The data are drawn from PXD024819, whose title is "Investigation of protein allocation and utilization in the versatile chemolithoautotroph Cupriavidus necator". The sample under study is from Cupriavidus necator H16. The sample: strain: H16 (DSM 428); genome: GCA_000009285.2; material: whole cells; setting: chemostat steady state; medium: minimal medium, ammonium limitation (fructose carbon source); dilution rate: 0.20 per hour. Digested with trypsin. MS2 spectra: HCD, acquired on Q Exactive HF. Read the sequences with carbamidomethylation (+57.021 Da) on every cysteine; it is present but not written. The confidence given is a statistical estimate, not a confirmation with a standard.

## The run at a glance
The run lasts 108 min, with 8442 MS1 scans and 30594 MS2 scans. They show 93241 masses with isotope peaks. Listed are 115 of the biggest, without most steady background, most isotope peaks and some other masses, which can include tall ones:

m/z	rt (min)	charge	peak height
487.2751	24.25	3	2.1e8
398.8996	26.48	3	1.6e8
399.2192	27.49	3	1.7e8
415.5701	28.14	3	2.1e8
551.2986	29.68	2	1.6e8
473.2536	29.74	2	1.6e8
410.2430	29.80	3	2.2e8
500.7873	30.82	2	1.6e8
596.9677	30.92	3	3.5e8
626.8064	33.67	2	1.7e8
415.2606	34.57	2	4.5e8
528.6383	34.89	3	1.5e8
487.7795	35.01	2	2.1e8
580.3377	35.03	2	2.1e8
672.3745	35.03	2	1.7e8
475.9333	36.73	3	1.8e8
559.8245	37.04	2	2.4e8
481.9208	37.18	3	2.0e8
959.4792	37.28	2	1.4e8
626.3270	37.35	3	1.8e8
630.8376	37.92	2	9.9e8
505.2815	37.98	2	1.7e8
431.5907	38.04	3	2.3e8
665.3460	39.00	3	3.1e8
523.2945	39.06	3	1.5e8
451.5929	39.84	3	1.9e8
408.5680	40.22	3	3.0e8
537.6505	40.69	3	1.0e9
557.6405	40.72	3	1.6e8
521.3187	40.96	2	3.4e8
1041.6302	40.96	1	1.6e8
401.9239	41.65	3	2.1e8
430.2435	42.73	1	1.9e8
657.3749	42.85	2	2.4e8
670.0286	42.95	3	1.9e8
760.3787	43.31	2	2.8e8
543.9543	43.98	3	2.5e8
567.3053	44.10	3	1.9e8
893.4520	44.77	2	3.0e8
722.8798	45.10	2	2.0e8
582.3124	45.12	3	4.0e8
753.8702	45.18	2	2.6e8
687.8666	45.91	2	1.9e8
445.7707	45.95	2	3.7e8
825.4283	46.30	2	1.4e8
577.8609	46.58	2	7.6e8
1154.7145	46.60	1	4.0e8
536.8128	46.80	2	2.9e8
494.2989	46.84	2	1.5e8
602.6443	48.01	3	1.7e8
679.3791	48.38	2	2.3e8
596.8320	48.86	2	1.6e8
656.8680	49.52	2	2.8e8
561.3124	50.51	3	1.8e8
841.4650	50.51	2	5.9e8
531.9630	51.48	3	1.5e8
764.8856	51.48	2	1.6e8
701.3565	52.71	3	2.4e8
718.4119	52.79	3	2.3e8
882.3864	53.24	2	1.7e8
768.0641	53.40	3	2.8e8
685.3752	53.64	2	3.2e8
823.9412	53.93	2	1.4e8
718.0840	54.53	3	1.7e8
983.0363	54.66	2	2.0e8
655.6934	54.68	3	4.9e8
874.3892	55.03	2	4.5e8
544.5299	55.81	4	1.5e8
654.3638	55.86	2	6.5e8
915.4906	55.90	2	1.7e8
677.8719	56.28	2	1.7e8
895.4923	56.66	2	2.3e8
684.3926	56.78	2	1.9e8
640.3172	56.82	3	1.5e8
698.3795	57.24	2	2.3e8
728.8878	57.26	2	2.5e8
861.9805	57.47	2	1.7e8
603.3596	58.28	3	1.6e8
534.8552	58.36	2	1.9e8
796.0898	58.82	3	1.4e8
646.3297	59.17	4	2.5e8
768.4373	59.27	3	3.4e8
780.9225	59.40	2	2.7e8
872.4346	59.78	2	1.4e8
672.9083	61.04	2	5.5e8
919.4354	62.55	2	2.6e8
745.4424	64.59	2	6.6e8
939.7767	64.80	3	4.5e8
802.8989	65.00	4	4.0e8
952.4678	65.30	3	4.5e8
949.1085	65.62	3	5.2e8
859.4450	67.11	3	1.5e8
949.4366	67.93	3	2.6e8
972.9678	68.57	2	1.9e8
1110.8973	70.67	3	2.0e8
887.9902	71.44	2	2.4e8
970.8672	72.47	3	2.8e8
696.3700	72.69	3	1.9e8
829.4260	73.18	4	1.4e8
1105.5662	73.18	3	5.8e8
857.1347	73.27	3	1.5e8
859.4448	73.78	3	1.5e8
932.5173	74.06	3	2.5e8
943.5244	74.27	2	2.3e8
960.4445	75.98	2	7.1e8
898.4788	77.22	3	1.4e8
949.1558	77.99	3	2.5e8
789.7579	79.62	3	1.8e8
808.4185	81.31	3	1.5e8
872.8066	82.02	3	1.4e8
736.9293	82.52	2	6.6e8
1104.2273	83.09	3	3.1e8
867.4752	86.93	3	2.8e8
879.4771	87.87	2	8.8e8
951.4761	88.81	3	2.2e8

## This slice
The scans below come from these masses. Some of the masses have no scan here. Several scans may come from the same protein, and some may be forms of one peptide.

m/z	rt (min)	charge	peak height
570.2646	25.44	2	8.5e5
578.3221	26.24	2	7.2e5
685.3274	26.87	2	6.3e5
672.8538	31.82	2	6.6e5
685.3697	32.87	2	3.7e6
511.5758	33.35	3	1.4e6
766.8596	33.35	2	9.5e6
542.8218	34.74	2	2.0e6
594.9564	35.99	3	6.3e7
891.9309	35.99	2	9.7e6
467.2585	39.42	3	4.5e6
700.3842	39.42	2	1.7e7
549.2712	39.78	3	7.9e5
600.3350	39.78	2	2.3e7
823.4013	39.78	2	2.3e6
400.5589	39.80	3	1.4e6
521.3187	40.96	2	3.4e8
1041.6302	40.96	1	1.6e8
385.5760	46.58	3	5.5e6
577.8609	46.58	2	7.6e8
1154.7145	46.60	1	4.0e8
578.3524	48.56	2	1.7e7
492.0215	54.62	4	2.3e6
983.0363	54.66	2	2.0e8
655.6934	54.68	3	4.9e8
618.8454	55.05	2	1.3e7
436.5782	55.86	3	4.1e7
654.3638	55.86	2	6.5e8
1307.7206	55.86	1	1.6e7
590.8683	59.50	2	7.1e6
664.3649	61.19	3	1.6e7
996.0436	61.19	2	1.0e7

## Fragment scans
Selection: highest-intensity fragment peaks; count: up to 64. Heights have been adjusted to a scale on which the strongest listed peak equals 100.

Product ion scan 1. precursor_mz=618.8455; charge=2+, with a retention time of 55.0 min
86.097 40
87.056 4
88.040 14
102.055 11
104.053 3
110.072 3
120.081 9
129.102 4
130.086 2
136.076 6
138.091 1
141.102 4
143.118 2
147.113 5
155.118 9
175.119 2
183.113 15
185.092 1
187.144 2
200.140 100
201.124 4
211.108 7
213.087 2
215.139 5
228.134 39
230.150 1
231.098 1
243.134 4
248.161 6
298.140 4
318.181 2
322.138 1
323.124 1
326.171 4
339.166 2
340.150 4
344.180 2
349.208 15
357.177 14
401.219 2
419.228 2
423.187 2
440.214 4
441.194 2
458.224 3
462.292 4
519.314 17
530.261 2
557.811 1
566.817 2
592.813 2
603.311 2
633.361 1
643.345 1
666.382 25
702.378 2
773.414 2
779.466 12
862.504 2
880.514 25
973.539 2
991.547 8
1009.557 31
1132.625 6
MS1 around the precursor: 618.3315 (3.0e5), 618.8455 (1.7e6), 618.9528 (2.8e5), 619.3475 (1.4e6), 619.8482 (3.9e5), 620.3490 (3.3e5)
ID: NLETLFGLTTK
How sure: very high, 99%
Source protein: Phasin (phaP1, Q0KBV4)
Annotation: 200.140 -> a2 | 86.097 -> immonium L/I | 228.134 -> b2 | 1009.557 -> y9 | 880.514 -> y8 | 666.382 -> y6 | 519.314 -> y5 | 349.208 -> y3 | 357.177 -> b3 | 779.466 -> y7 | 102.055 -> immonium E | 120.081 -> immonium F | 991.547 -> y9-H2O | 211.108 -> b2-NH3 | 248.161 -> y2 | 147.113 -> y1 | 215.139 -> internal-TL | 440.214 -> b4-H2O | 129.102 -> y1-H2O | 326.171 -> internal-LET-H2O | 462.292 -> y4 | 87.056 -> a1 | 340.150 -> b3-NH3 | 243.134 -> internal-LE | 458.224 -> b4 | 213.087 -> internal-ET-H2O | 419.228 -> internal-TLFG | 318.181 -> internal-LFG | 344.180 -> internal-LET | 130.086 -> y1-NH3 | 187.144 -> internal-TL-CO | 339.166 -> b3-H2O | 441.194 -> b4-NH3 | 862.504 -> y8-H2O | 231.098 -> internal-ET | 230.150 -> y2-H2O

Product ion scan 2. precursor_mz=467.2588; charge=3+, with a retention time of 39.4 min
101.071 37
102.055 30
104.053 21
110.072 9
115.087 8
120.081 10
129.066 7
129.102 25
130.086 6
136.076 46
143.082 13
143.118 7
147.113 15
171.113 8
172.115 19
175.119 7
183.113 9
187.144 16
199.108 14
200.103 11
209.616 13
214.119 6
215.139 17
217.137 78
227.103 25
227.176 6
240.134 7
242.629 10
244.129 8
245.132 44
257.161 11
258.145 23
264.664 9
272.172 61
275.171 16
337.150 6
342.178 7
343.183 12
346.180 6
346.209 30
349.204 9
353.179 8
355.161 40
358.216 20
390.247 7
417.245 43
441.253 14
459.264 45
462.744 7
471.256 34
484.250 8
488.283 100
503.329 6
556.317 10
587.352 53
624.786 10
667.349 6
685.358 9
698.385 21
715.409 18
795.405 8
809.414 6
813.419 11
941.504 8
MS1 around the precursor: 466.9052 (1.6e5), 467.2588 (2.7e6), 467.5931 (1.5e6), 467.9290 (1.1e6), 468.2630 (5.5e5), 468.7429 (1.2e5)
ID: MILTPEQVAAAQK
How sure: very high, 99%
Source protein: Phasin (phaP1, Q0KBV4)
Annotation: 488.283 -> y5 | 217.137 -> a2 | 587.352 -> y6 | 459.264 -> b4 | 245.132 -> b2 | 417.245 -> y4 | 355.161 -> internal-PEQ | 101.071 -> immonium Q | 471.256 -> y9²⁺ | 346.209 -> y3 | 102.055 -> immonium E | 129.102 -> y1-H2O | 227.103 -> internal-PE | 258.145 -> y2-NH3 | 104.053 -> immonium M | 698.385 -> y7-NH3 | 358.216 -> b3 | 715.409 -> y7 | 215.139 -> internal-LT | 275.171 -> y2 | 187.144 -> internal-LT-CO | 147.113 -> y1 | 441.253 -> b4-H2O | 199.108 -> internal-TP | 143.082 -> internal-AA | 257.161 -> y2-H2O | 813.419 -> b7 | 200.103 -> internal-AQ | 556.317 -> b5 | 685.358 -> b6 | 941.504 -> y9 | 171.113 -> internal-VA | 795.405 -> b7-H2O | 115.087 -> internal-AA-CO | 462.744 -> y9-NH3²⁺ | 143.118 -> internal-VA-CO | 342.178 -> internal-AAAQ | 214.119 -> internal-AAA | 130.086 -> y1-NH3 | 337.150 -> internal-PEQ-H2O | 227.176 -> internal-IL | 667.349 -> b6-H2O

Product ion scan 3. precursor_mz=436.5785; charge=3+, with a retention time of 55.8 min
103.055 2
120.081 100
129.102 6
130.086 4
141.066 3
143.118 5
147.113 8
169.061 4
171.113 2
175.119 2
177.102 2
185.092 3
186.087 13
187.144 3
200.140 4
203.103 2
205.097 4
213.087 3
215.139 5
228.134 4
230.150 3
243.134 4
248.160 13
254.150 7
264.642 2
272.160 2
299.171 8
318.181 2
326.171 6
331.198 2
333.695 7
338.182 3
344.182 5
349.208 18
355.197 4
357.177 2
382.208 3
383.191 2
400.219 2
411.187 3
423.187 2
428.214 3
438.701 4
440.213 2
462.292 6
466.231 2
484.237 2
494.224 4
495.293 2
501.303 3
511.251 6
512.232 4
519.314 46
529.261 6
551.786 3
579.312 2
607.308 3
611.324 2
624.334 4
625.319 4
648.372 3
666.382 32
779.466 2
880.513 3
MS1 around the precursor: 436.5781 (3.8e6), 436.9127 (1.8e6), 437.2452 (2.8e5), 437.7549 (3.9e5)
Relative to scan 1, the neutral mass is about 71.04 Da heavier. The peaks in common include scan 1's y1, y2, y3, y4, y5, y6, y7 and y8. Moved by the same mass: scan 1's b2 to 299.171 (b3 here), b3 to 428.214 (b4 here), b4 to 529.261 (b5 here).
ID: ANLETLFGLTTK
How sure: very high, 99%
Source protein: Phasin (phaP1, Q0KBV4)
Annotation: 120.081 -> immonium F | 519.314 -> y5 | 666.382 -> y6 | 349.208 -> y3 | 186.087 -> b2 | 248.160 -> y2 | 147.113 -> y1 | 299.171 -> b3 | 254.150 -> internal-GLT-H2O | 333.695 -> y6²⁺ | 511.251 -> b5-H2O | 529.261 -> b5 | 129.102 -> y1-H2O | 462.292 -> y4 | 326.171 -> internal-LET-H2O | 215.139 -> internal-TL | 143.118 -> internal-GL-CO | 344.182 -> internal-LET | 228.134 -> internal-NL | 512.232 -> b5-NH3 | 130.086 -> y1-NH3 | 200.140 -> internal-NL-CO | 205.097 -> internal-FG | 243.134 -> internal-LE | 625.319 -> b6-NH3 | 624.334 -> b6-H2O | 169.061 -> b2-NH3 | 501.303 -> y5-H2O | 880.513 -> y8 | 428.214 -> b4 | 185.092 -> internal-TT-H2O | 187.144 -> internal-TL-CO | 230.150 -> y2-H2O | 648.372 -> y6-H2O | 411.187 -> b4-NH3 | 272.160 -> internal-GLT | 400.219 -> a4 | 318.181 -> internal-LFG | 779.466 -> y7 | 171.113 -> internal-GL | 177.102 -> internal-FG-CO | 357.177 -> internal-NLE | 203.103 -> internal-TT | 331.198 -> y3-H2O

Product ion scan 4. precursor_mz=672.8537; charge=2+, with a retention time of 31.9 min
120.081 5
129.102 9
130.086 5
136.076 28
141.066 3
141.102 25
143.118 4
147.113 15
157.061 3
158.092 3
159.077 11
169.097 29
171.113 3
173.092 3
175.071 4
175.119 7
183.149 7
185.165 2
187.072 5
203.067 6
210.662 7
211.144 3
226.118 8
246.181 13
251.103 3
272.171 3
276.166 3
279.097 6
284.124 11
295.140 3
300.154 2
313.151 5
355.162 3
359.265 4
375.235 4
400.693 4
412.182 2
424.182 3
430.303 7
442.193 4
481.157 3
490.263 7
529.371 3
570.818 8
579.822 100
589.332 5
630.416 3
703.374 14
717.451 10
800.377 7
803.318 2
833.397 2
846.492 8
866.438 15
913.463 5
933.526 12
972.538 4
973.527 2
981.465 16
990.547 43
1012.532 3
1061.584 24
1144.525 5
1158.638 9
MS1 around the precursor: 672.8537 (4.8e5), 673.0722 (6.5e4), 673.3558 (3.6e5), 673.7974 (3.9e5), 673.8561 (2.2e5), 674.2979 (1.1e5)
ID: N[Deamidated]APAGSESTVAIVK
How sure: very high, 98%
Source protein: Phasin (phaP1, Q0KBV4)
Annotation: 579.822 -> y12²⁺ | 990.547 -> y10 | 169.097 -> internal-AP | 141.102 -> internal-AP-CO | 1061.584 -> y11 | 147.113 -> y1 | 246.181 -> y2 | 933.526 -> y9 | 159.077 -> a2 | 284.124 -> b3 | 717.451 -> y7 | 1158.638 -> y12 | 129.102 -> y1-H2O | 570.818 -> y12-H2O²⁺ | 226.118 -> internal-PAG | 846.492 -> y8 | 430.303 -> y4 | 187.072 -> b2 | 313.151 -> internal-PAGS | 130.086 -> y1-NH3 | 442.193 -> internal-PAGSE | 359.265 -> y3 | 972.538 -> y10-H2O | 143.118 -> internal-VA-CO | 171.113 -> internal-VA | 529.371 -> y5 | 630.416 -> y6 | 355.162 -> b4 | 973.527 -> y10-NH3 | 412.182 -> b5

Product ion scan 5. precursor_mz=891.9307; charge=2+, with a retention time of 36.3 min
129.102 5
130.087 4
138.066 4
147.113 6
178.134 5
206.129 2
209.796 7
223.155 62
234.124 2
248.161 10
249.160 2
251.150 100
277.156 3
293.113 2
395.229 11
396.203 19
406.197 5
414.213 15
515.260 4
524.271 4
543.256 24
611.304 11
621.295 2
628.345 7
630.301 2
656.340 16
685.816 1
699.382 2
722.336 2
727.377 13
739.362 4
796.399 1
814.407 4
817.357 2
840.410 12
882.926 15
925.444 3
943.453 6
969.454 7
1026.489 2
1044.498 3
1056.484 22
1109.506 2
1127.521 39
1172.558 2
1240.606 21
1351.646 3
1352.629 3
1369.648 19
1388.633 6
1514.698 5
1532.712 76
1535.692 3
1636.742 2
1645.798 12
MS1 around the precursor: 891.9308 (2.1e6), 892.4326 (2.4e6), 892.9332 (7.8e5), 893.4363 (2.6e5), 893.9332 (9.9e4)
ID: HLYEIASETQSEFTK
How sure: very high, 99%
Source protein: Phasin (phaP1, Q0KBV4)
Annotation: 251.150 -> b2 | 1532.712 -> y13 | 223.155 -> a2 | 1127.521 -> y10 | 543.256 -> b4 | 1056.484 -> y9 | 1240.606 -> y11 | 1369.648 -> y12 | 396.203 -> b3-H2O | 656.340 -> b5 | 882.926 -> parent-H2O²⁺ | 414.213 -> b3 | 727.377 -> b6 | 1645.798 -> y14 | 840.410 -> y7 | 395.229 -> y3 | 611.304 -> y5 | 248.161 -> y2 | 628.345 -> a5 | 969.454 -> y8 | 147.113 -> y1 | 943.453 -> b8 | 1388.633 -> b12 | 1514.698 -> y13-H2O | 406.197 -> internal-LYE | 129.102 -> y1-H2O | 739.362 -> y6 | 814.407 -> b7 | 524.271 -> y4 | 130.087 -> y1-NH3 | 515.260 -> a4 | 1044.498 -> b9 | 1351.646 -> y12-H2O | 277.156 -> internal-LY | 1535.692 -> b13 | 925.444 -> b8-H2O | 1352.629 -> y12-NH3 | 621.295 -> b11-H2O²⁺ | 630.301 -> b11²⁺ | 1172.558 -> b10 | 1109.506 -> y10-H2O | 249.160 -> internal-LY-CO | 1026.489 -> b9-H2O | 293.113 -> internal-YE | 699.382 -> a6 | 722.336 -> y6-NH3 | 1636.742 -> b14 | 685.816 -> b12-H2O²⁺ | 796.399 -> b7-H2O

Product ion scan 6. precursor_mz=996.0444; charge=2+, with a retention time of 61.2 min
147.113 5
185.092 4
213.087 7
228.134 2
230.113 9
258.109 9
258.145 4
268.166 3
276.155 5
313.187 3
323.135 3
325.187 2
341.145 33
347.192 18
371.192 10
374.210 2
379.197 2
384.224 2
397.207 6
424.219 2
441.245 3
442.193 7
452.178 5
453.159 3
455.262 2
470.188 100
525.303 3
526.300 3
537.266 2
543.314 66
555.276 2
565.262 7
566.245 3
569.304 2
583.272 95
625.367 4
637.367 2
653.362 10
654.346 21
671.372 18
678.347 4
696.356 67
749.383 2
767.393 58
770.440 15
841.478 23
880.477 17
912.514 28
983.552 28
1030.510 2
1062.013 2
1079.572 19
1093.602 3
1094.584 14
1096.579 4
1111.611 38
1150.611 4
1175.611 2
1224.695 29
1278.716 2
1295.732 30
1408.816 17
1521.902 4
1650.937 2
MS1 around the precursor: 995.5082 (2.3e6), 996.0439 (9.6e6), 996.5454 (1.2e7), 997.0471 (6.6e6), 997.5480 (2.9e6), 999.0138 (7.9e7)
ID: [Delta:H(2)C(2)]-DAQELLAIQAAAVQPVAEK
How sure: high, 85%
Source protein: Phasin (phaP1, Q0KBV4)
Annotation: 470.188 -> b4 | 583.272 -> b5 | 696.356 -> b6 | 543.314 -> y5 | 767.393 -> b7 | 1111.611 -> y11 | 341.145 -> b3 | 1295.732 -> y13 | 1224.695 -> y12 | 912.514 -> y9 | 983.552 -> y10 | 841.478 -> y8 | 654.346 -> y6-NH3 | 1079.572 -> b10 | 671.372 -> y6 | 347.192 -> y3 | 1408.816 -> y14 | 880.477 -> b8 | 770.440 -> y7 | 1094.584 -> y11-NH3 | 653.362 -> y6-H2O | 371.192 -> internal-QEL | 258.109 -> internal-QE | 230.113 -> internal-QE-CO | 565.262 -> b5-H2O | 213.087 -> b2 | 442.193 -> a4 | 397.207 -> internal-PVAE | 276.155 -> y2 | 147.113 -> y1 | 452.178 -> b4-H2O | 185.092 -> a2 | 1521.902 -> y15 | 1150.611 -> b11 | 678.347 -> b6-H2O | 258.145 -> y2-H2O | 566.245 -> b5-NH3 | 323.135 -> b3-H2O | 313.187 -> internal-AIQ | 453.159 -> b4-NH3 | 1093.602 -> y11-H2O | 525.303 -> y5-H2O | 268.166 -> internal-PVA | 1650.937 -> y16 | 325.187 -> internal-VQP | 555.276 -> a5 | 749.383 -> b7-H2O | 384.224 -> internal-AIQA | 1278.716 -> y13-NH3 | 228.134 -> internal-VQ

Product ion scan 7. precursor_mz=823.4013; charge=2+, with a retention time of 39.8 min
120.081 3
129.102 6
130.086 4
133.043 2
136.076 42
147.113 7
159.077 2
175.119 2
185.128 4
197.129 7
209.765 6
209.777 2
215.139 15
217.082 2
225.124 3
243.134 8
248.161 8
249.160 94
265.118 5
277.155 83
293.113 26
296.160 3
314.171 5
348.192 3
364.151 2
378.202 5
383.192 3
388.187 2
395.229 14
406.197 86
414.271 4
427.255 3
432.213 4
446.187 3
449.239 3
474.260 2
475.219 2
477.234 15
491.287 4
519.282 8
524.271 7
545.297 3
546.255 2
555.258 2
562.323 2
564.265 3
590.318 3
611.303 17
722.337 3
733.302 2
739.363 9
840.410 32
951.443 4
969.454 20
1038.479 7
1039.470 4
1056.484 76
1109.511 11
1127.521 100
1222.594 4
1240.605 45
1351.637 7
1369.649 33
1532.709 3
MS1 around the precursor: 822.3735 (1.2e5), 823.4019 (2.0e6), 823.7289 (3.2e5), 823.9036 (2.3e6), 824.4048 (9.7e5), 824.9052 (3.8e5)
Compared with scan 5, this peptide measures about 137.06 Da lighter. The peaks in common include scan 5's y6, y7, y8, y9, y10, y11, y12 and y13. Moved by the same mass: that scan's b3 to 277.155 (b2 here), b4 to 406.197 (b3 here), b5 to 519.282 (b4 here), b6 to 590.318 (b5 here).
ID: LYEIASETQSEFTK
How sure: very high, 99%
Source protein: Phasin (phaP1, Q0KBV4)
Annotation: 1127.521 -> y10 | 249.160 -> a2 | 406.197 -> b3 | 277.155 -> b2 | 1056.484 -> y9 | 1240.605 -> y11 | 136.076 -> immonium Y | 1369.649 -> y12 | 840.410 -> y7 | 293.113 -> internal-YE | 969.454 -> y8 | 611.303 -> y5 | 215.139 -> internal-EI-CO | 477.234 -> internal-YEIA | 395.229 -> y3 | 1109.511 -> y10-H2O | 739.363 -> y6 | 243.134 -> internal-EI | 248.161 -> y2 | 519.282 -> b4 | 1351.637 -> y12-H2O | 524.271 -> y4 | 1038.479 -> y9-H2O | 147.113 -> y1 | 129.102 -> y1-H2O | 378.202 -> a3 | 314.171 -> internal-EIA | 265.118 -> internal-YE-CO | 491.287 -> a4 | 185.128 -> internal-IA | 130.086 -> y1-NH3 | 1222.594 -> y11-H2O | 951.443 -> y8-H2O | 590.318 -> b5 | 1532.709 -> y13 | 446.187 -> internal-SETQ | 296.160 -> internal-EIA-H2O | 120.081 -> immonium F | 722.337 -> y6-NH3 | 564.265 -> y10²⁺ | 225.124 -> internal-EI-H2O | 562.323 -> a5 | 217.082 -> internal-SE | 364.151 -> internal-SEF | 555.258 -> y10-H2O²⁺ | 159.077 -> internal-AS | 388.187 -> b3-H2O

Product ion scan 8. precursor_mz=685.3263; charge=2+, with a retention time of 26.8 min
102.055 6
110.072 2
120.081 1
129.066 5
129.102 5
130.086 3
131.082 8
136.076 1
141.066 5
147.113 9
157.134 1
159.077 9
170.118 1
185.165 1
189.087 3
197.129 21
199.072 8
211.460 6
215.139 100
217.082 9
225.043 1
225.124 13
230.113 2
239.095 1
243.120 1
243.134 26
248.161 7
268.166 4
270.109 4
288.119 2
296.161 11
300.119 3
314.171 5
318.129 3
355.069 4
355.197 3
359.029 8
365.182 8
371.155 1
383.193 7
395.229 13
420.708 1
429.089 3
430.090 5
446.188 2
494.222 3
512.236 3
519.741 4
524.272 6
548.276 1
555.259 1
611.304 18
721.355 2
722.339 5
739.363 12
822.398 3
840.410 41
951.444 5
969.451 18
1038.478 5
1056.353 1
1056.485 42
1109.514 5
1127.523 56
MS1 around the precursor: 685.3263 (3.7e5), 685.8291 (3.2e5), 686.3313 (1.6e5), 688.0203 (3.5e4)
Compared with scan 7, the neutral mass is about 276.15 Da lighter. Shared peaks include scan 7's y3, y4, y5, y6, y7, y8, y9 and y10. Moved by the same mass: that scan's b4 to 243.134 (b2 here), b5 to 314.171 (b3 here).
ID: EIASETQSEFTK
How sure: very high, 99%
Source protein: Phasin (phaP1, Q0KBV4)
Annotation: 215.139 -> a2 | 1127.523 -> y10 | 1056.485 -> y9 | 840.410 -> y7 | 243.134 -> b2 | 969.451 -> y8 | 611.304 -> y5 | 395.229 -> y3 | 225.124 -> b2-H2O | 739.363 -> y6 | 296.161 -> b3-H2O | 217.082 -> internal-SE | 159.077 -> internal-AS | 147.113 -> y1 | 199.072 -> internal-SE-H2O | 131.082 -> internal-AS-CO | 248.161 -> y2 | 383.193 -> b4-H2O | 102.055 -> a1 | 524.272 -> y4 | 722.339 -> y6-NH3 | 129.102 -> y1-H2O | 141.066 -> internal-AS-H2O | 1109.514 -> y10-H2O | 1038.478 -> y9-H2O | 951.444 -> y8-H2O | 314.171 -> b3 | 519.741 -> y9-H2O²⁺ | 270.109 -> internal-ASE-H2O | 300.119 -> internal-SET-H2O | 130.086 -> y1-NH3 | 512.236 -> b5-H2O | 189.087 -> internal-SE-CO | 318.129 -> internal-SET | 822.398 -> y7-H2O | 446.188 -> internal-SETQ | 721.355 -> y6-H2O | 288.119 -> internal-ASE | 230.113 -> internal-TQ | 555.259 -> y10-H2O²⁺ | 420.708 -> y7²⁺ | 120.081 -> immonium F

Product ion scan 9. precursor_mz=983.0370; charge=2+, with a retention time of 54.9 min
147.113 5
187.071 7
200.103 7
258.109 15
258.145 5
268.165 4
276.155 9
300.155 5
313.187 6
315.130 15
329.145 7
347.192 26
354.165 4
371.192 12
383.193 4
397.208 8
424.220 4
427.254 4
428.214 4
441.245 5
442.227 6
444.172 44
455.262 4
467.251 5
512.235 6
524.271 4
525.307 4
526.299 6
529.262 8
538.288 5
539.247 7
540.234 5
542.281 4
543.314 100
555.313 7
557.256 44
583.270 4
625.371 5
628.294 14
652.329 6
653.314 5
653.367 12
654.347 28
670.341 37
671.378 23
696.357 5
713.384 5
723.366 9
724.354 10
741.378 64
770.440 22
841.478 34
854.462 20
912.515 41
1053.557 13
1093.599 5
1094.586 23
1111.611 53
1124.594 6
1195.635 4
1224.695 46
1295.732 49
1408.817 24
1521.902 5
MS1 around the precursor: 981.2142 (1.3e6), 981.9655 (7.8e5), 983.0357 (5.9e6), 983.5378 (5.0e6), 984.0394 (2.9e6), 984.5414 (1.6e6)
Relative to scan 6, this peptide measures about 26.01 Da lighter. The peaks in common include scan 6's y7, y8, y9, y11, y12, y13, y14 and y15. Moved by the same mass: scan 6's b2 to 187.071, b3 to 315.130, b4 to 444.172, b5 to 557.256, b6 to 670.341.
ID: DAQELLAIQAAAVQPVAEK
How sure: very high, 99%
Source protein: Phasin (phaP1, Q0KBV4)
Annotation: 543.314 -> y5 | 741.378 -> b7 | 1111.611 -> y11 | 1295.732 -> y13 | 1224.695 -> y12 | 444.172 -> b4 | 557.256 -> b5 | 912.515 -> y9 | 670.341 -> b6 | 841.478 -> y8 | 654.347 -> y6-NH3 | 347.192 -> y3 | 1408.817 -> y14 | 671.378 -> y6 | 1094.586 -> y11-NH3 | 770.440 -> y7 | 854.462 -> b8 | 315.130 -> b3 | 258.109 -> internal-QE | 1053.557 -> b10 | 653.367 -> y6-H2O | 371.192 -> internal-QEL | 724.354 -> b7-NH3 | 723.366 -> b7-H2O | 276.155 -> y2 | 529.262 -> a5 | 397.208 -> internal-PVAE | 329.145 -> internal-AQE | 187.071 -> b2 | 539.247 -> b5-H2O | 200.103 -> internal-AQ | 652.329 -> b6-H2O | 1124.594 -> b11 | 442.227 -> internal-AQEL | 313.187 -> internal-AIQ | 147.113 -> y1 | 258.145 -> y2-H2O | 1521.902 -> y15 | 1093.599 -> y11-H2O | 300.155 -> internal-VAE | 540.234 -> b5-NH3 | 713.384 -> a7 | 653.314 -> b6-NH3 | 1195.635 -> b12 | 427.254 -> internal-ELLA | 268.165 -> internal-PVA | 525.307 -> y5-H2O

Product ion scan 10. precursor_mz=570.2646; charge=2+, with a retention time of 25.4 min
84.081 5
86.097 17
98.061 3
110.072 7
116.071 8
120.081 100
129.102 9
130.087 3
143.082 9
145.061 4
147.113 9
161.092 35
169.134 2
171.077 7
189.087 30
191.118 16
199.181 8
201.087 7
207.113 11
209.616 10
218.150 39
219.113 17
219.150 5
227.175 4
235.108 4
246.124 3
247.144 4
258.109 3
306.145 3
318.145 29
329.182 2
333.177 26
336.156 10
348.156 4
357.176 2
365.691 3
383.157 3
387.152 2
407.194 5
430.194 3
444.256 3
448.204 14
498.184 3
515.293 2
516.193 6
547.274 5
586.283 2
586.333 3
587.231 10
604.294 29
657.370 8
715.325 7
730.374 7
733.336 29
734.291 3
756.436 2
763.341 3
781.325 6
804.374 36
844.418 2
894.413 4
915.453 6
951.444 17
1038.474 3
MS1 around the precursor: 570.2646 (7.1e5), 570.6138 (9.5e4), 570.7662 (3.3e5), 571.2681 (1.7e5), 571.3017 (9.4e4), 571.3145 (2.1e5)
ID: TSFAEGVDN[Deamidated]AK
How sure: very high, 99%
Source protein: Phasin (phaP1, Q0KBV4)
Annotation: 120.081 -> immonium F | 218.150 -> y2 | 804.374 -> y8 | 161.092 -> a2 | 189.087 -> b2 | 318.145 -> b3-H2O | 733.336 -> y7 | 604.294 -> y6 | 333.177 -> y3 | 951.444 -> y9 | 219.113 -> internal-FA | 191.118 -> internal-FA-CO | 448.204 -> y4 | 207.113 -> internal-SF-CO | 336.156 -> b3 | 129.102 -> y1-H2O | 147.113 -> y1 | 171.077 -> b2-H2O | 715.325 -> y7-H2O | 201.087 -> internal-AE | 407.194 -> b4 | 84.081 -> immonium K-NH3 | 547.274 -> y5 | 235.108 -> internal-SF | 348.156 -> internal-FAE | 306.145 -> internal-SFA | 1038.474 -> y10 | 130.087 -> y1-NH3 | 258.109 -> internal-AEG | 430.194 -> y4-H2O | 387.152 -> internal-GVDN[Deamidated] | 357.176 -> internal-AEGV | 586.283 -> y6-H2O

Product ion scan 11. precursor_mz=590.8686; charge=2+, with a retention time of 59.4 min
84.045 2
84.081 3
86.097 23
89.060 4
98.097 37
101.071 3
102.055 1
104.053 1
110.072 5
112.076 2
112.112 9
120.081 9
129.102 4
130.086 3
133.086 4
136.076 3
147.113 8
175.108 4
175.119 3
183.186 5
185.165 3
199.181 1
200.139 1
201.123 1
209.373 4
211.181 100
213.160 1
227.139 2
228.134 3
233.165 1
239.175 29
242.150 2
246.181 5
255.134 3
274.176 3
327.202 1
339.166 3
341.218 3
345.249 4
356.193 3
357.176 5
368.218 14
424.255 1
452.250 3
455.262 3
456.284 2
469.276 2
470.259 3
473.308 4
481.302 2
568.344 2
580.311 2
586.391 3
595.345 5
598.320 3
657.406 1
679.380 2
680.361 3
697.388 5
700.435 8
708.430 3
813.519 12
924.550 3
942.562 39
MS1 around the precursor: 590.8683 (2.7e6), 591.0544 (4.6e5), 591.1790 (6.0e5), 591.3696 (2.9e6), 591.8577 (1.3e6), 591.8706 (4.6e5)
ID: [Delta:H(2)C(2)]-LVELNLQVVK
How sure: high, 85%
Source protein: Phasin (phaP1, Q0KBV4)
Annotation: 211.181 -> a2 | 942.562 -> y8 | 239.175 -> b2 | 86.097 -> immonium L/I | 368.218 -> b3 | 813.519 -> y7 | 112.112 -> a1 | 700.435 -> y6 | 147.113 -> y1 | 246.181 -> y2 | 595.345 -> b5 | 357.176 -> internal-ELN | 129.102 -> y1-H2O | 473.308 -> y4 | 345.249 -> y3 | 339.166 -> internal-ELN-H2O | 356.193 -> internal-NLQ | 130.086 -> y1-NH3 | 924.550 -> y8-H2O | 101.071 -> immonium Q | 455.262 -> internal-NLQV | 470.259 -> internal-ELNL | 84.081 -> immonium K-NH3 | 708.430 -> b6 | 228.134 -> internal-LN | 586.391 -> y5 | 341.218 -> internal-LNL | 84.045 -> immonium E-H2O | 481.302 -> b4 | 242.150 -> internal-LQ | 469.276 -> internal-LNLQ | 456.284 -> y4-NH3 | 102.055 -> immonium E | 200.139 -> internal-LN-CO | 327.202 -> internal-QVV

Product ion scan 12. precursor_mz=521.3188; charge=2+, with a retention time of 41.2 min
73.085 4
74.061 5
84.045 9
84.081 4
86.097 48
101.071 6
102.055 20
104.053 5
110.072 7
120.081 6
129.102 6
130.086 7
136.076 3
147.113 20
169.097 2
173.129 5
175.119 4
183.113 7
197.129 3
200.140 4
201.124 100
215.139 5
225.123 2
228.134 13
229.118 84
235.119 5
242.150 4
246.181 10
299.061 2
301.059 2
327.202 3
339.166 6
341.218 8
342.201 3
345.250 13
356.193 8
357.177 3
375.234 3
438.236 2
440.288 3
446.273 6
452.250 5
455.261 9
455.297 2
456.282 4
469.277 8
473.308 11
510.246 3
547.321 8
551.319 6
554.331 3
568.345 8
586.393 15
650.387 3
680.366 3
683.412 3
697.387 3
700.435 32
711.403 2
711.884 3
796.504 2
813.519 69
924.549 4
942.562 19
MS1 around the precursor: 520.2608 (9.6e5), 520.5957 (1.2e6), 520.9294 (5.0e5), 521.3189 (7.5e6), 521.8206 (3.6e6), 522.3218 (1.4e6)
Relative to scan 11, the neutral mass is about 139.10 Da lighter. Shared peaks include that scan's y1, y2, y3, y4, y5, y6, y7 and y8. Shifted by that mass: that scan's b3 to 229.118 (b2 here), b4 to 342.201 (b3 here).
ID: VELNLQVVK
How sure: very high, 99%
Source protein: Phasin (phaP1, Q0KBV4)
Annotation: 201.124 -> a2 | 229.118 -> b2 | 813.519 -> y7 | 86.097 -> immonium L/I | 700.435 -> y6 | 147.113 -> y1 | 102.055 -> immonium E | 942.562 -> y8 | 586.393 -> y5 | 228.134 -> internal-LN | 345.250 -> y3 | 473.308 -> y4 | 246.181 -> y2 | 455.261 -> internal-NLQV | 84.045 -> immonium E-H2O | 341.218 -> internal-LNL | 356.193 -> internal-NLQ | 469.277 -> internal-LNLQ | 130.086 -> y1-NH3 | 129.102 -> y1-H2O | 339.166 -> internal-ELN-H2O | 551.319 -> b5-H2O | 101.071 -> immonium Q | 242.150 -> internal-LQ | 924.549 -> y8-H2O | 84.081 -> immonium K-NH3 | 456.282 -> y4-NH3 | 200.140 -> internal-LN-CO | 327.202 -> internal-QVV | 683.412 -> y6-NH3 | 440.288 -> internal-LQVV | 342.201 -> b3 | 357.177 -> internal-ELN | 697.387 -> b6 | 680.366 -> b6-NH3 | 438.236 -> b4-H2O | 455.297 -> y4-H2O

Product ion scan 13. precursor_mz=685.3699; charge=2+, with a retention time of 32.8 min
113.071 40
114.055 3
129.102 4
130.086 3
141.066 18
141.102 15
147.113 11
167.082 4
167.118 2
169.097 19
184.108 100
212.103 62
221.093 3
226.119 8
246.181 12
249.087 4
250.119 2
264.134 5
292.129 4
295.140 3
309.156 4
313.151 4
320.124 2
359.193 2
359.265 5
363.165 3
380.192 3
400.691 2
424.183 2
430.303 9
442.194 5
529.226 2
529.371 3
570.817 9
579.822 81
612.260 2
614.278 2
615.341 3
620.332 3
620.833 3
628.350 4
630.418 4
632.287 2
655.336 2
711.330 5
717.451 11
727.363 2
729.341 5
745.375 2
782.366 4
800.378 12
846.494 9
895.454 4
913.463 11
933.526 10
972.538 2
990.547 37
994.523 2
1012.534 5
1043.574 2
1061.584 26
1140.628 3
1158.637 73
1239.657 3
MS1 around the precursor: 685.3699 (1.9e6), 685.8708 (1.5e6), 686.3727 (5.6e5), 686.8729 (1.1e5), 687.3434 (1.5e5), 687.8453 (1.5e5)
Against scan 4, this peptide measures about 25.03 Da heavier. Shared peaks include scan 4's y6, y7, y8, y9, y10, y11, y12 and y12²⁺. Moved by the same mass: that scan's b2 to 212.103, b3 to 309.156, b4 to 380.192.
ID: [Delta:H(2)C(2)]-NAPAGSESTVAIVK
How sure: moderate, 75%
Source protein: Phasin (phaP1, Q0KBV4), if the peptide is right
Annotation: 184.108 -> a2 | 579.822 -> y12²⁺ | 1158.637 -> y12 | 212.103 -> b2 | 113.071 -> a1 | 990.547 -> y10 | 1061.584 -> y11 | 169.097 -> internal-AP | 141.066 -> b1 | 141.102 -> internal-AP-CO | 246.181 -> y2 | 147.113 -> y1 | 717.451 -> y7 | 933.526 -> y9 | 846.494 -> y8 | 570.817 -> y12-H2O²⁺ | 430.303 -> y4 | 226.119 -> internal-PAG | 359.265 -> y3 | 442.194 -> internal-PAGSE | 313.151 -> internal-PAGS | 129.102 -> y1-H2O | 292.129 -> b3-NH3 | 630.418 -> y6 | 309.156 -> b3 | 130.086 -> y1-NH3 | 529.371 -> y5 | 1140.628 -> y12-H2O | 615.341 -> y13²⁺ | 380.192 -> b4 | 363.165 -> b4-NH3 | 972.538 -> y10-H2O | 529.226 -> internal-PAGSES | 1043.574 -> y11-H2O | 359.193 -> internal-STVA

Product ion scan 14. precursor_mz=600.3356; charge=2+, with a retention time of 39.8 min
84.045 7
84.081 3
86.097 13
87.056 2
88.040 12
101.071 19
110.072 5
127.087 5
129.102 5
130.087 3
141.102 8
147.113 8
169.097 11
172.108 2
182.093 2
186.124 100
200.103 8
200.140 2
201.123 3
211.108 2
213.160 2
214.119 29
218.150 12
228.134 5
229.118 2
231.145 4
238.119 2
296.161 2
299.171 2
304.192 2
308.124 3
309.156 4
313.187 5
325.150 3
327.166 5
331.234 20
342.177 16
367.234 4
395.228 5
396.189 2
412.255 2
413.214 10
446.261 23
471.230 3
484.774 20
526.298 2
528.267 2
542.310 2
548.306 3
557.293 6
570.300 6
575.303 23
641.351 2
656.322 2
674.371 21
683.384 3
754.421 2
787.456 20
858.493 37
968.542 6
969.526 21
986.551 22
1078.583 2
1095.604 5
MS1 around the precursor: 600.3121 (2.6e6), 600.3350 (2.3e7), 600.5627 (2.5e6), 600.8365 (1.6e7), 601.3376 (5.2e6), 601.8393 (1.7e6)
ID: NVQALVEN[Deamidated]LAK
How sure: very high, 99%
Source protein: Phasin (phaP1, Q0KBV4)
Annotation: 186.124 -> a2 | 858.493 -> y8 | 214.119 -> b2 | 446.261 -> y4 | 575.303 -> y5 | 986.551 -> y9 | 969.526 -> y9-NH3 | 674.371 -> y6 | 787.456 -> y7 | 331.234 -> y3 | 484.774 -> y9-H2O²⁺ | 101.071 -> immonium Q | 342.177 -> b3 | 86.097 -> immonium L/I | 218.150 -> y2 | 413.214 -> b4 | 147.113 -> y1 | 200.103 -> internal-QA | 84.045 -> immonium E-H2O | 557.293 -> y5-H2O | 968.542 -> y9-H2O | 313.187 -> internal-QAL | 129.102 -> y1-H2O | 228.134 -> internal-VQ | 130.087 -> y1-NH3 | 325.150 -> b3-NH3 | 201.123 -> y2-NH3 | 84.081 -> immonium K-NH3 | 412.255 -> internal-VQAL | 526.298 -> b5 | 172.108 -> internal-QA-CO | 299.171 -> internal-VQA | 87.056 -> a1 | 396.189 -> b4-NH3 | 229.118 -> internal-VE | 211.108 -> internal-VE-H2O | 200.140 -> y2-H2O | 213.160 -> internal-LV

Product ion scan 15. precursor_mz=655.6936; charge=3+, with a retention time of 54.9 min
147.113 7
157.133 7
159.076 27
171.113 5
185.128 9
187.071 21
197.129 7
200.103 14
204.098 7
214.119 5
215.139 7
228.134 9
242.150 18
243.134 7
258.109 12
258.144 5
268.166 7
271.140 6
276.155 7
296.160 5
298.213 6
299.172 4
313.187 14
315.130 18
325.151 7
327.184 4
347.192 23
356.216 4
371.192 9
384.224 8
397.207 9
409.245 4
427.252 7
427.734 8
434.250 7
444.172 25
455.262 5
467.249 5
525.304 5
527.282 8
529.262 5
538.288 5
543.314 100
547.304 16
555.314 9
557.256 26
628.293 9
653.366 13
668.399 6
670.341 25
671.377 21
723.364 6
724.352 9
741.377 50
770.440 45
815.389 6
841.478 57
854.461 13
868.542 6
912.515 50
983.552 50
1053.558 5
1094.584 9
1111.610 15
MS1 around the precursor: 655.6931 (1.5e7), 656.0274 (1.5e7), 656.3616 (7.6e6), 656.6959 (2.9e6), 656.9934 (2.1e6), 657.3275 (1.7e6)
Same neutral mass as scan 9, in a different charge state and at about the same time. Recurring here: scan 9's y2, y3, y5, y6, y7, y8, y9 and y11.
ID: DAQELLAIQAAAVQPVAEK
How sure: very high, 99%
Source protein: Phasin (phaP1, Q0KBV4)
Annotation: 543.314 -> y5 | 841.478 -> y8 | 741.377 -> b7 | 912.515 -> y9 | 983.552 -> y10 | 770.440 -> y7 | 159.076 -> a2 | 557.256 -> b5 | 670.341 -> b6 | 444.172 -> b4 | 347.192 -> y3 | 187.071 -> b2 | 671.377 -> y6 | 242.150 -> internal-IQ | 315.130 -> b3 | 547.304 -> y11-H2O²⁺ | 1111.610 -> y11 | 313.187 -> internal-AIQ | 200.103 -> internal-AQ | 653.366 -> y6-H2O | 854.461 -> b8 | 258.109 -> internal-QE | 185.128 -> internal-LA | 724.352 -> b7-NH3 | 228.134 -> internal-VQ | 1094.584 -> y11-NH3 | 371.192 -> internal-QEL | 397.207 -> internal-PVAE | 384.224 -> internal-AIQA | 197.129 -> internal-PV | 243.134 -> internal-EL | 215.139 -> internal-EL-CO | 268.166 -> internal-PVA | 276.155 -> y2 | 147.113 -> y1 | 157.133 -> internal-LA-CO | 427.252 -> internal-ELLA | 723.364 -> b7-H2O | 298.213 -> internal-LLA | 271.140 -> internal-QAA | 214.119 -> internal-AAA | 1053.558 -> b10 | 529.262 -> a5 | 258.144 -> y2-H2O | 525.304 -> y5-H2O | 171.113 -> internal-AV | 356.216 -> internal-ELL | 327.184 -> y6-H2O²⁺ | 299.172 -> internal-AVQ

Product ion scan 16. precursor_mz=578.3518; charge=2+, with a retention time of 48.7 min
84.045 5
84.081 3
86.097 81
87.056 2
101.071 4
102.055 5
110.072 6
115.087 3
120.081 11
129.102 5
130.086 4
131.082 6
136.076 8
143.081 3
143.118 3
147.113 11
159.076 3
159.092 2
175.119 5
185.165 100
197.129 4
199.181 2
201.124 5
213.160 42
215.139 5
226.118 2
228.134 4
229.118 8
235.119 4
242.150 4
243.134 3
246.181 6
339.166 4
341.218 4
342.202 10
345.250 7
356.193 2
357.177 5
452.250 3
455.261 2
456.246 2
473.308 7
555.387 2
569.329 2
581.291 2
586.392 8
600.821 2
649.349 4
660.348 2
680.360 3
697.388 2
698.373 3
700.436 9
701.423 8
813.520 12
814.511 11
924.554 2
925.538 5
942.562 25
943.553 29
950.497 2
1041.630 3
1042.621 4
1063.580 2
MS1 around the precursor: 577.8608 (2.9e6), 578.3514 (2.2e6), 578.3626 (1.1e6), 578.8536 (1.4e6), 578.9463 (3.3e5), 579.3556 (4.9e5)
ID: LVELNLQVVK with an M+1 precursor
How sure: low, 45%
Could also be: LVELN[Deamidated]LQVVK, low, 45%
Source protein: Phasin (phaP1, Q0KBV4)
Annotation, assuming the first: 185.165 -> a2 | 86.097 -> immonium L/I | 213.160 -> b2 | 942.562 -> y8 | 813.520 -> y7 | 147.113 -> y1 | 342.202 -> b3 | 700.436 -> y6 | 586.392 -> y5 | 229.118 -> internal-VE | 473.308 -> y4 | 345.250 -> y3 | 246.181 -> y2 | 102.055 -> immonium E | 84.045 -> immonium E-H2O | 925.538 -> y8-NH3 | 201.124 -> internal-VE-CO | 215.139 -> internal-EL-CO | 129.102 -> y1-H2O | 357.177 -> internal-ELN | 242.150 -> internal-LQ | 130.086 -> y1-NH3 | 341.218 -> internal-LNL | 101.071 -> immonium Q | 228.134 -> internal-LN | 339.166 -> internal-ELN-H2O | 84.081 -> immonium K-NH3 | 1041.630 -> y9 | 243.134 -> internal-EL | 924.554 -> y8-H2O | 356.193 -> internal-NLQ | 456.246 -> internal-VELN | 87.056 -> immonium N | 569.329 -> b5 | 455.261 -> internal-NLQV

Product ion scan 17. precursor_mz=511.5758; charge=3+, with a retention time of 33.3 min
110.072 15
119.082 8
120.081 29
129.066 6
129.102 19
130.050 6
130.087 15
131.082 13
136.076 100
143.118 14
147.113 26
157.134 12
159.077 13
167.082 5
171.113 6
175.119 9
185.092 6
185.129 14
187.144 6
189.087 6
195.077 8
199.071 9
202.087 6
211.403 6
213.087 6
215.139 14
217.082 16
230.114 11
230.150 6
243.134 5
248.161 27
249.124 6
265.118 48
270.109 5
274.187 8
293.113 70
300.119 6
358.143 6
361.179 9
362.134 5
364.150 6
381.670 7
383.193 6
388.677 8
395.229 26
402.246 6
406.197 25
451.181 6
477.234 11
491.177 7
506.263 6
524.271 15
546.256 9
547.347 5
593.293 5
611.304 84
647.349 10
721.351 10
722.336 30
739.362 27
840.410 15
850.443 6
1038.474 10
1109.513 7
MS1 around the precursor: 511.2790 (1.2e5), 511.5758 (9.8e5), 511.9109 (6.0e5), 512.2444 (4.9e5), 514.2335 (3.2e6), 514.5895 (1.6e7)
Relative to scan 7, this peptide measures about 113.08 Da lighter. Recurring here: that scan's y1, y2, y3, y4, y5, y6 and y7. Shifted by that mass: scan 7's b3 to 293.113 (b2 here), b4 to 406.197 (b3 here), b5 to 477.234 (b4 here).
ID: YEIASETQSEFTK
How sure: very high, 99%
Source protein: Phasin (phaP1, Q0KBV4)
Annotation: 136.076 -> immonium Y | 611.304 -> y5 | 293.113 -> b2 | 265.118 -> a2 | 722.336 -> y6-NH3 | 120.081 -> immonium F | 739.362 -> y6 | 248.161 -> y2 | 395.229 -> y3 | 147.113 -> y1 | 406.197 -> b3 | 129.102 -> y1-H2O | 217.082 -> internal-SE | 524.271 -> y4 | 840.410 -> y7 | 130.087 -> y1-NH3 | 215.139 -> internal-EI-CO | 185.129 -> internal-IA | 131.082 -> internal-AS-CO | 159.077 -> internal-AS | 157.134 -> internal-IA-CO | 477.234 -> b4 | 230.114 -> internal-TQ | 1038.474 -> y9-H2O | 721.351 -> y6-H2O | 199.071 -> internal-SE-H2O | 546.256 -> b5-H2O | 361.179 -> y6-H2O²⁺ | 1109.513 -> y10-H2O | 364.150 -> internal-SEF | 230.150 -> y2-H2O | 249.124 -> internal-FT | 189.087 -> internal-SE-CO | 506.263 -> y4-H2O | 593.293 -> y5-H2O | 243.134 -> internal-EI

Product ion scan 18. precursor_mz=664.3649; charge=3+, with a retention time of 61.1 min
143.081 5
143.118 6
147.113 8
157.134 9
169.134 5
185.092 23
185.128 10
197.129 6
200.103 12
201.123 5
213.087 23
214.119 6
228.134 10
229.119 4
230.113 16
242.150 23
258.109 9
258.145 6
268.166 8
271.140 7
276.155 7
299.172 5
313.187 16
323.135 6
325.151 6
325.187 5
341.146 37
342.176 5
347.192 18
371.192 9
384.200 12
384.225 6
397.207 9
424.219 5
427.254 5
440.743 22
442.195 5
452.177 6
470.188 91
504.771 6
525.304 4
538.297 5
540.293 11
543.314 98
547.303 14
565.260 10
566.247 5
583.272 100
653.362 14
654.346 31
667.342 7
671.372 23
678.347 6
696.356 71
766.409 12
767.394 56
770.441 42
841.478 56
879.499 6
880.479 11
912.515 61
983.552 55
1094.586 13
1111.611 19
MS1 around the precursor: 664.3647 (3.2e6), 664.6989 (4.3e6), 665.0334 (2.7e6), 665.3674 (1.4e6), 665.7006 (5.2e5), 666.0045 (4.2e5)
The same neutral mass as scan 6, at another charge and at about the same time. Recurring here: that scan's y3, y5, y6, y7, y8, y9, y10 and y11.
ID: [Delta:H(2)C(2)]-DAQELLAIQAAAVQPVAEK
How sure: moderate, 65%
Source protein: Phasin (phaP1, Q0KBV4), if the peptide is right
Annotation: 583.272 -> b5 | 543.314 -> y5 | 470.188 -> b4 | 696.356 -> b6 | 912.515 -> y9 | 841.478 -> y8 | 767.394 -> b7 | 983.552 -> y10 | 770.441 -> y7 | 341.146 -> b3 | 654.346 -> y6-NH3 | 185.092 -> a2 | 671.372 -> y6 | 213.087 -> b2 | 242.150 -> internal-IQ | 1111.611 -> y11 | 347.192 -> y3 | 230.113 -> internal-QE-CO | 313.187 -> internal-AIQ | 653.362 -> y6-H2O | 547.303 -> y11-H2O²⁺ | 1094.586 -> y11-NH3 | 200.103 -> internal-AQ | 880.479 -> b8 | 228.134 -> internal-VQ | 185.128 -> internal-LA | 565.260 -> b5-H2O | 397.207 -> internal-PVAE | 258.109 -> internal-QE | 157.134 -> internal-LA-CO | 371.192 -> internal-QEL | 268.166 -> internal-PVA | 147.113 -> y1 | 276.155 -> y2 | 271.140 -> internal-QAA | 258.145 -> y2-H2O | 452.177 -> b4-H2O | 197.129 -> internal-PV | 214.119 -> internal-AAA | 323.135 -> b3-H2O | 678.347 -> b6-H2O | 384.225 -> internal-AIQA | 299.172 -> internal-AVQ | 442.195 -> a4 | 566.247 -> b5-NH3 | 143.081 -> internal-AA | 325.187 -> internal-VQP | 427.254 -> internal-ELLA | 169.134 -> internal-PV-CO | 342.176 -> internal-QAAA | 525.304 -> y5-H2O

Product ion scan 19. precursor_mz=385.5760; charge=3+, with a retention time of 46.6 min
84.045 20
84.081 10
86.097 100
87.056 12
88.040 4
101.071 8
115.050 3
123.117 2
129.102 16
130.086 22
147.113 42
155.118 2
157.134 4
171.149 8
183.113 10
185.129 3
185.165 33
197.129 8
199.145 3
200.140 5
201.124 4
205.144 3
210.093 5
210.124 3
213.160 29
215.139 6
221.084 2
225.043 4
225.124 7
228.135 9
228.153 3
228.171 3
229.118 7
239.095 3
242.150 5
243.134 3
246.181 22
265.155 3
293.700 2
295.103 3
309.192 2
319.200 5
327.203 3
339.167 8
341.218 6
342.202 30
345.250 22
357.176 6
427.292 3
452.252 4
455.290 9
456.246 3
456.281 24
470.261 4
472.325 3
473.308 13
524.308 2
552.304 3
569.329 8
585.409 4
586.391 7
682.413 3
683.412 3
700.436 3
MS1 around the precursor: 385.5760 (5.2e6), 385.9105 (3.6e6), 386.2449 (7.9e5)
Against scan 11, this peptide measures about 26.02 Da lighter. Shared peaks include scan 11's y1, y2, y3, y4, y5 and y6. Shifted by that mass: scan 11's b2 to 213.160, b3 to 342.202, b4 to 455.290, b5 to 569.329, b6 to 682.413.
ID: LVELNLQVVK
How sure: very high, 99%
Source protein: Phasin (phaP1, Q0KBV4)
Annotation: 86.097 -> immonium L/I | 147.113 -> y1 | 185.165 -> a2 | 342.202 -> b3 | 213.160 -> b2 | 456.281 -> y4-NH3 | 345.250 -> y3 | 246.181 -> y2 | 130.086 -> y1-NH3 | 84.045 -> immonium E-H2O | 129.102 -> y1-H2O | 473.308 -> y4 | 87.056 -> immonium N | 84.081 -> immonium K-NH3 | 228.135 -> internal-LN | 455.290 -> b4 | 101.071 -> immonium Q | 569.329 -> b5 | 339.167 -> internal-ELN-H2O | 171.149 -> internal-VV-CO | 229.118 -> internal-VE | 225.124 -> internal-EL-H2O | 586.391 -> y5 | 357.176 -> internal-ELN | 215.139 -> internal-EL-CO | 341.218 -> internal-LNL | 242.150 -> internal-LQ | 200.140 -> internal-LN-CO | 201.124 -> internal-VE-CO | 470.261 -> internal-ELNL | 683.412 -> y6-NH3 | 682.413 -> b6 | 243.134 -> internal-EL | 700.436 -> y6 | 456.246 -> internal-VELN | 327.203 -> internal-QVV | 199.145 -> internal-VV | 228.171 -> y2-H2O | 427.292 -> a4 | 552.304 -> b5-NH3 | 293.700 -> y5²⁺

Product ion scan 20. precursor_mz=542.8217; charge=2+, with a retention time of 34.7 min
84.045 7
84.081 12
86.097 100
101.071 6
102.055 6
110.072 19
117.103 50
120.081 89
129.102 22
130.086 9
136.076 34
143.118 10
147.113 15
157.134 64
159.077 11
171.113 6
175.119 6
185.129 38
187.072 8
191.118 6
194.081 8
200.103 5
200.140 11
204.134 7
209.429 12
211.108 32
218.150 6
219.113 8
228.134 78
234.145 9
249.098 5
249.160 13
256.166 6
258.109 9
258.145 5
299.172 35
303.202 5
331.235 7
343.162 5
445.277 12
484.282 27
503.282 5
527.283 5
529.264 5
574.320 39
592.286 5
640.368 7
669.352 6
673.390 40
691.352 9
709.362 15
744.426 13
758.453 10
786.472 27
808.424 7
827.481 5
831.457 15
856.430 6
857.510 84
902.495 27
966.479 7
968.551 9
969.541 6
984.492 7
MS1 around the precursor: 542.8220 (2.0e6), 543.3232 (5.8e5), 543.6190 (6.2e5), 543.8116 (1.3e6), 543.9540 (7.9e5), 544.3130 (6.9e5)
Against scan 14, the neutral mass is about 115.03 Da lighter. The peaks in common include scan 14's y1, y2 and y3.
ID: VQALVENLAK
How sure: very high, 99%
Source protein: Phasin (phaP1, Q0KBV4)
Annotation: 86.097 -> immonium L/I | 857.510 -> y8 | 228.134 -> b2 | 157.134 -> internal-AL-CO | 673.390 -> y6 | 574.320 -> y5 | 185.129 -> internal-AL | 299.172 -> b3 | 211.108 -> b2-NH3 | 484.282 -> y9-H2O²⁺ | 786.472 -> y7 | 129.102 -> y1-H2O | 147.113 -> y1 | 84.081 -> immonium K-NH3 | 445.277 -> y4 | 200.140 -> a2 | 968.551 -> y9-NH3 | 130.086 -> y1-NH3 | 84.045 -> immonium E-H2O | 331.235 -> y3 | 640.368 -> b6 | 102.055 -> immonium E | 218.150 -> y2 | 101.071 -> immonium Q | 343.162 -> internal-VEN | 200.103 -> internal-QA

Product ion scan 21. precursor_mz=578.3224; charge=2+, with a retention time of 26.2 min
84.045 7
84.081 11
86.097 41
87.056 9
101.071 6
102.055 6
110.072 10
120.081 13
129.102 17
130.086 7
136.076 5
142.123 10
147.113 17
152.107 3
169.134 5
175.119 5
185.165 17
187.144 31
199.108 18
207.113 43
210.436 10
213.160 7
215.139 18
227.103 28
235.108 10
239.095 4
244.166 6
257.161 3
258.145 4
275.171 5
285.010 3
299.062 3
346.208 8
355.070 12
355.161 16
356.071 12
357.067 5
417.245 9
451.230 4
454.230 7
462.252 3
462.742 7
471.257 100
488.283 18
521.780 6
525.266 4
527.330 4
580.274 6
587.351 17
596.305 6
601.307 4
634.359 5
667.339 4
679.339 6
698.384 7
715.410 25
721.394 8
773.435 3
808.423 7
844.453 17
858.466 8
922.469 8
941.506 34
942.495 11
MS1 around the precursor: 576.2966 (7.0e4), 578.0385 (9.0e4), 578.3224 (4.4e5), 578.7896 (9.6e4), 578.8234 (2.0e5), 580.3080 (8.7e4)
Relative to scan 2, this peptide measures about 244.12 Da lighter. The peaks in common include scan 2's y2, y3, y4, y5, y6, y7, y9 and y9²⁺. Shifted by that mass: scan 2's b4 to 215.139 (b2 here).
ID: LTPEQVAAAQK
How sure: very high, 99%
Source protein: Phasin (phaP1, Q0KBV4)
Annotation: 471.257 -> y9²⁺ | 86.097 -> immonium L/I | 941.506 -> y9 | 187.144 -> a2 | 227.103 -> internal-PE | 715.410 -> y7 | 215.139 -> b2 | 488.283 -> y5 | 199.108 -> internal-TP | 129.102 -> y1-H2O | 147.113 -> y1 | 844.453 -> y8 | 587.351 -> y6 | 355.161 -> internal-PEQ | 84.081 -> immonium K-NH3 | 417.245 -> y4 | 721.394 -> b7-H2O | 346.208 -> y3 | 130.086 -> y1-NH3 | 698.384 -> y7-NH3 | 84.045 -> immonium E-H2O | 454.230 -> internal-PEQV | 462.742 -> y9-NH3²⁺ | 596.305 -> internal-PEQVAA | 102.055 -> immonium E | 521.780 -> y10²⁺ | 101.071 -> immonium Q | 275.171 -> y2 | 258.145 -> y2-NH3 | 525.266 -> internal-PEQVA | 462.252 -> y9-H2O²⁺ | 257.161 -> y2-H2O

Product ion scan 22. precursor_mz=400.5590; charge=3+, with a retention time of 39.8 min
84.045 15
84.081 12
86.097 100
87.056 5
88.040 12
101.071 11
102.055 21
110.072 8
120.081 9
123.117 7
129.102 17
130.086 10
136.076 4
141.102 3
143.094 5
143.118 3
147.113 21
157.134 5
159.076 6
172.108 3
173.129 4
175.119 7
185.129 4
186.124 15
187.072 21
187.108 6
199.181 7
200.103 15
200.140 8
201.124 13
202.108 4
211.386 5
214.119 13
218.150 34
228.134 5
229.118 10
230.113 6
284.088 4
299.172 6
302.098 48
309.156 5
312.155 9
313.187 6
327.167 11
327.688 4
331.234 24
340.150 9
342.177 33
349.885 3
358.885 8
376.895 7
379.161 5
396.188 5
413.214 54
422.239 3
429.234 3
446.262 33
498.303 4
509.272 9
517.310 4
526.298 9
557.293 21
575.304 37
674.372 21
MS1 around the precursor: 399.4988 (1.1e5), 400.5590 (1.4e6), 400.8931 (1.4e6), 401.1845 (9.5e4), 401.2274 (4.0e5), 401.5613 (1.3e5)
Same neutral mass as scan 14, in a different charge state and at about the same time. Shared peaks include that scan's b4, b5, y1, y2, y3, y4, y5 and y6.
ID: NVQALVEN[Deamidated]LAK
How sure: very high, 99%
Source protein: Phasin (phaP1, Q0KBV4)
Annotation: 86.097 -> immonium L/I | 413.214 -> b4 | 575.304 -> y5 | 218.150 -> y2 | 446.262 -> y4 | 342.177 -> b3 | 331.234 -> y3 | 147.113 -> y1 | 102.055 -> immonium E | 674.372 -> y6 | 557.293 -> y5-H2O | 129.102 -> y1-H2O | 200.103 -> internal-QA | 84.045 -> immonium E-H2O | 186.124 -> a2 | 201.124 -> y2-NH3 | 214.119 -> b2 | 84.081 -> immonium K-NH3 | 101.071 -> immonium Q | 130.086 -> y1-NH3 | 229.118 -> internal-VE | 509.272 -> b5-NH3 | 526.298 -> b5 | 200.140 -> y2-H2O | 313.187 -> internal-QAL | 299.172 -> internal-VQA | 87.056 -> a1 | 396.188 -> b4-NH3 | 157.134 -> internal-AL-CO | 228.134 -> internal-VQ | 185.129 -> internal-AL | 498.303 -> a5 | 172.108 -> internal-QA-CO | 429.234 -> y4-NH3

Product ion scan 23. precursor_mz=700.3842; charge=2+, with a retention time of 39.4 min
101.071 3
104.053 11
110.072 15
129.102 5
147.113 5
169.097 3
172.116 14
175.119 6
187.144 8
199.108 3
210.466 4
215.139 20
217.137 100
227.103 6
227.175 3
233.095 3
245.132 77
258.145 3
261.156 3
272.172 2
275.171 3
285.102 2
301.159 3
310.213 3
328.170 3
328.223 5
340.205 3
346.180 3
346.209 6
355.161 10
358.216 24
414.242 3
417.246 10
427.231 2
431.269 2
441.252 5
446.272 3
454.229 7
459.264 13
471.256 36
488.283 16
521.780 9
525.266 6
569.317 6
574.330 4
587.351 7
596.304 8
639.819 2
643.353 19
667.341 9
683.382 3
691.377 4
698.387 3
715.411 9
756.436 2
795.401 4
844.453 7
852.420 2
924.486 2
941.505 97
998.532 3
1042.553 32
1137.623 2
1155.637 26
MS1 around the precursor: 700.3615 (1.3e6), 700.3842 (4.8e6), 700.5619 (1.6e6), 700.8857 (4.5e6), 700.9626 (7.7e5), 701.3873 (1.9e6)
The same neutral mass as scan 2, in a different charge state and at about the same time. Recurring here: that scan's y2, y3, y4, y5, y6, y7, y9 and y9²⁺.
ID: MILTPEQVAAAQK
How sure: very high, 99%
Source protein: Phasin (phaP1, Q0KBV4)
Annotation: 217.137 -> a2 | 941.505 -> y9 | 245.132 -> b2 | 471.256 -> y9²⁺ | 1042.553 -> y10 | 1155.637 -> y11 | 358.216 -> b3 | 215.139 -> internal-LT | 488.283 -> y5 | 459.264 -> b4 | 104.053 -> immonium M | 417.246 -> y4 | 355.161 -> internal-PEQ | 521.780 -> y10²⁺ | 715.411 -> y7 | 187.144 -> internal-LT-CO | 596.304 -> internal-PEQVAA | 587.351 -> y6 | 454.229 -> internal-PEQV | 844.453 -> y8 | 525.266 -> internal-PEQVA | 346.209 -> y3 | 227.103 -> internal-PE | 569.317 -> y11-H2O²⁺ | 129.102 -> y1-H2O | 441.252 -> b4-H2O | 147.113 -> y1 | 328.223 -> internal-ILT | 795.401 -> b7-H2O | 691.377 -> parent-H2O²⁺ | 199.108 -> internal-TP | 275.171 -> y2 | 101.071 -> immonium Q | 310.213 -> internal-ILT-H2O | 227.175 -> internal-IL | 698.387 -> y7-NH3 | 340.205 -> b3-H2O | 258.145 -> y2-NH3 | 1137.623 -> y11-H2O | 924.486 -> y9-NH3 | 431.269 -> a4

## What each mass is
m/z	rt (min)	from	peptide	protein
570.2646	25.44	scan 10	TSFAEGVDN[Deamidated]AK	phaP1
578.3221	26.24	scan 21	LTPEQVAAAQK	phaP1
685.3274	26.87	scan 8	EIASETQSEFTK	phaP1
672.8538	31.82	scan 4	N[Deamidated]APAGSESTVAIVK	phaP1
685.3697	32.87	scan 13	[Delta:H(2)C(2)]-NAPAGSESTVAIVK (uncertain)	phaP1, if the peptide is right
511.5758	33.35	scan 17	YEIASETQSEFTK	phaP1
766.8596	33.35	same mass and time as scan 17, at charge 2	YEIASETQSEFTK	phaP1
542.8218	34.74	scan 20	VQALVENLAK	phaP1
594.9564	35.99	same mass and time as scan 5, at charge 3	HLYEIASETQSEFTK	phaP1
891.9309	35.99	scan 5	HLYEIASETQSEFTK	phaP1
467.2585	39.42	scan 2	MILTPEQVAAAQK	phaP1
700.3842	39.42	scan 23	MILTPEQVAAAQK	phaP1
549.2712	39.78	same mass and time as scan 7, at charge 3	LYEIASETQSEFTK	phaP1
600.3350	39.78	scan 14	NVQALVEN[Deamidated]LAK	phaP1
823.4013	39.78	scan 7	LYEIASETQSEFTK	phaP1
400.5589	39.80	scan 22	NVQALVEN[Deamidated]LAK	phaP1
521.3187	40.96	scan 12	VELNLQVVK	phaP1
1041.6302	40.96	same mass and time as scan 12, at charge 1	VELNLQVVK	phaP1
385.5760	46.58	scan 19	LVELNLQVVK	phaP1
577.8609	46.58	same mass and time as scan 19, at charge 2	LVELNLQVVK	phaP1
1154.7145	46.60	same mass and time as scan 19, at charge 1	LVELNLQVVK	phaP1
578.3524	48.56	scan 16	LVELNLQVVK with an M+1 precursor (uncertain)	phaP1
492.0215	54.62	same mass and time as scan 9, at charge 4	DAQELLAIQAAAVQPVAEK	phaP1
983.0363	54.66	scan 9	DAQELLAIQAAAVQPVAEK	phaP1
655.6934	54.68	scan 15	DAQELLAIQAAAVQPVAEK	phaP1
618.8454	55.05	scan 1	NLETLFGLTTK	phaP1
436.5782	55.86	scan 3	ANLETLFGLTTK	phaP1
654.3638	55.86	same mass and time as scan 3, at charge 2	ANLETLFGLTTK	phaP1
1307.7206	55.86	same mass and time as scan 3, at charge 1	ANLETLFGLTTK	phaP1
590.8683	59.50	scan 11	[Delta:H(2)C(2)]-LVELNLQVVK	phaP1
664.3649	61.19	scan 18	[Delta:H(2)C(2)]-DAQELLAIQAAAVQPVAEK (uncertain)	phaP1, if the peptide is right
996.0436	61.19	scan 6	[Delta:H(2)C(2)]-DAQELLAIQAAAVQPVAEK	phaP1

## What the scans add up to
- Scans 1, 2, 3, 4, 5, 6, 7, 8, 9, 10, 11, 12, 14, 15, 16, 17, 19, 20, 21, 22 and 23: 15 peptides of Phasin (phaP1, Q0KBV4). These scans cover residues 1-25, 33-53, 60-78, 85-99 and 111-135 of its 192 residues. Scans 13 and 18 may belong here too.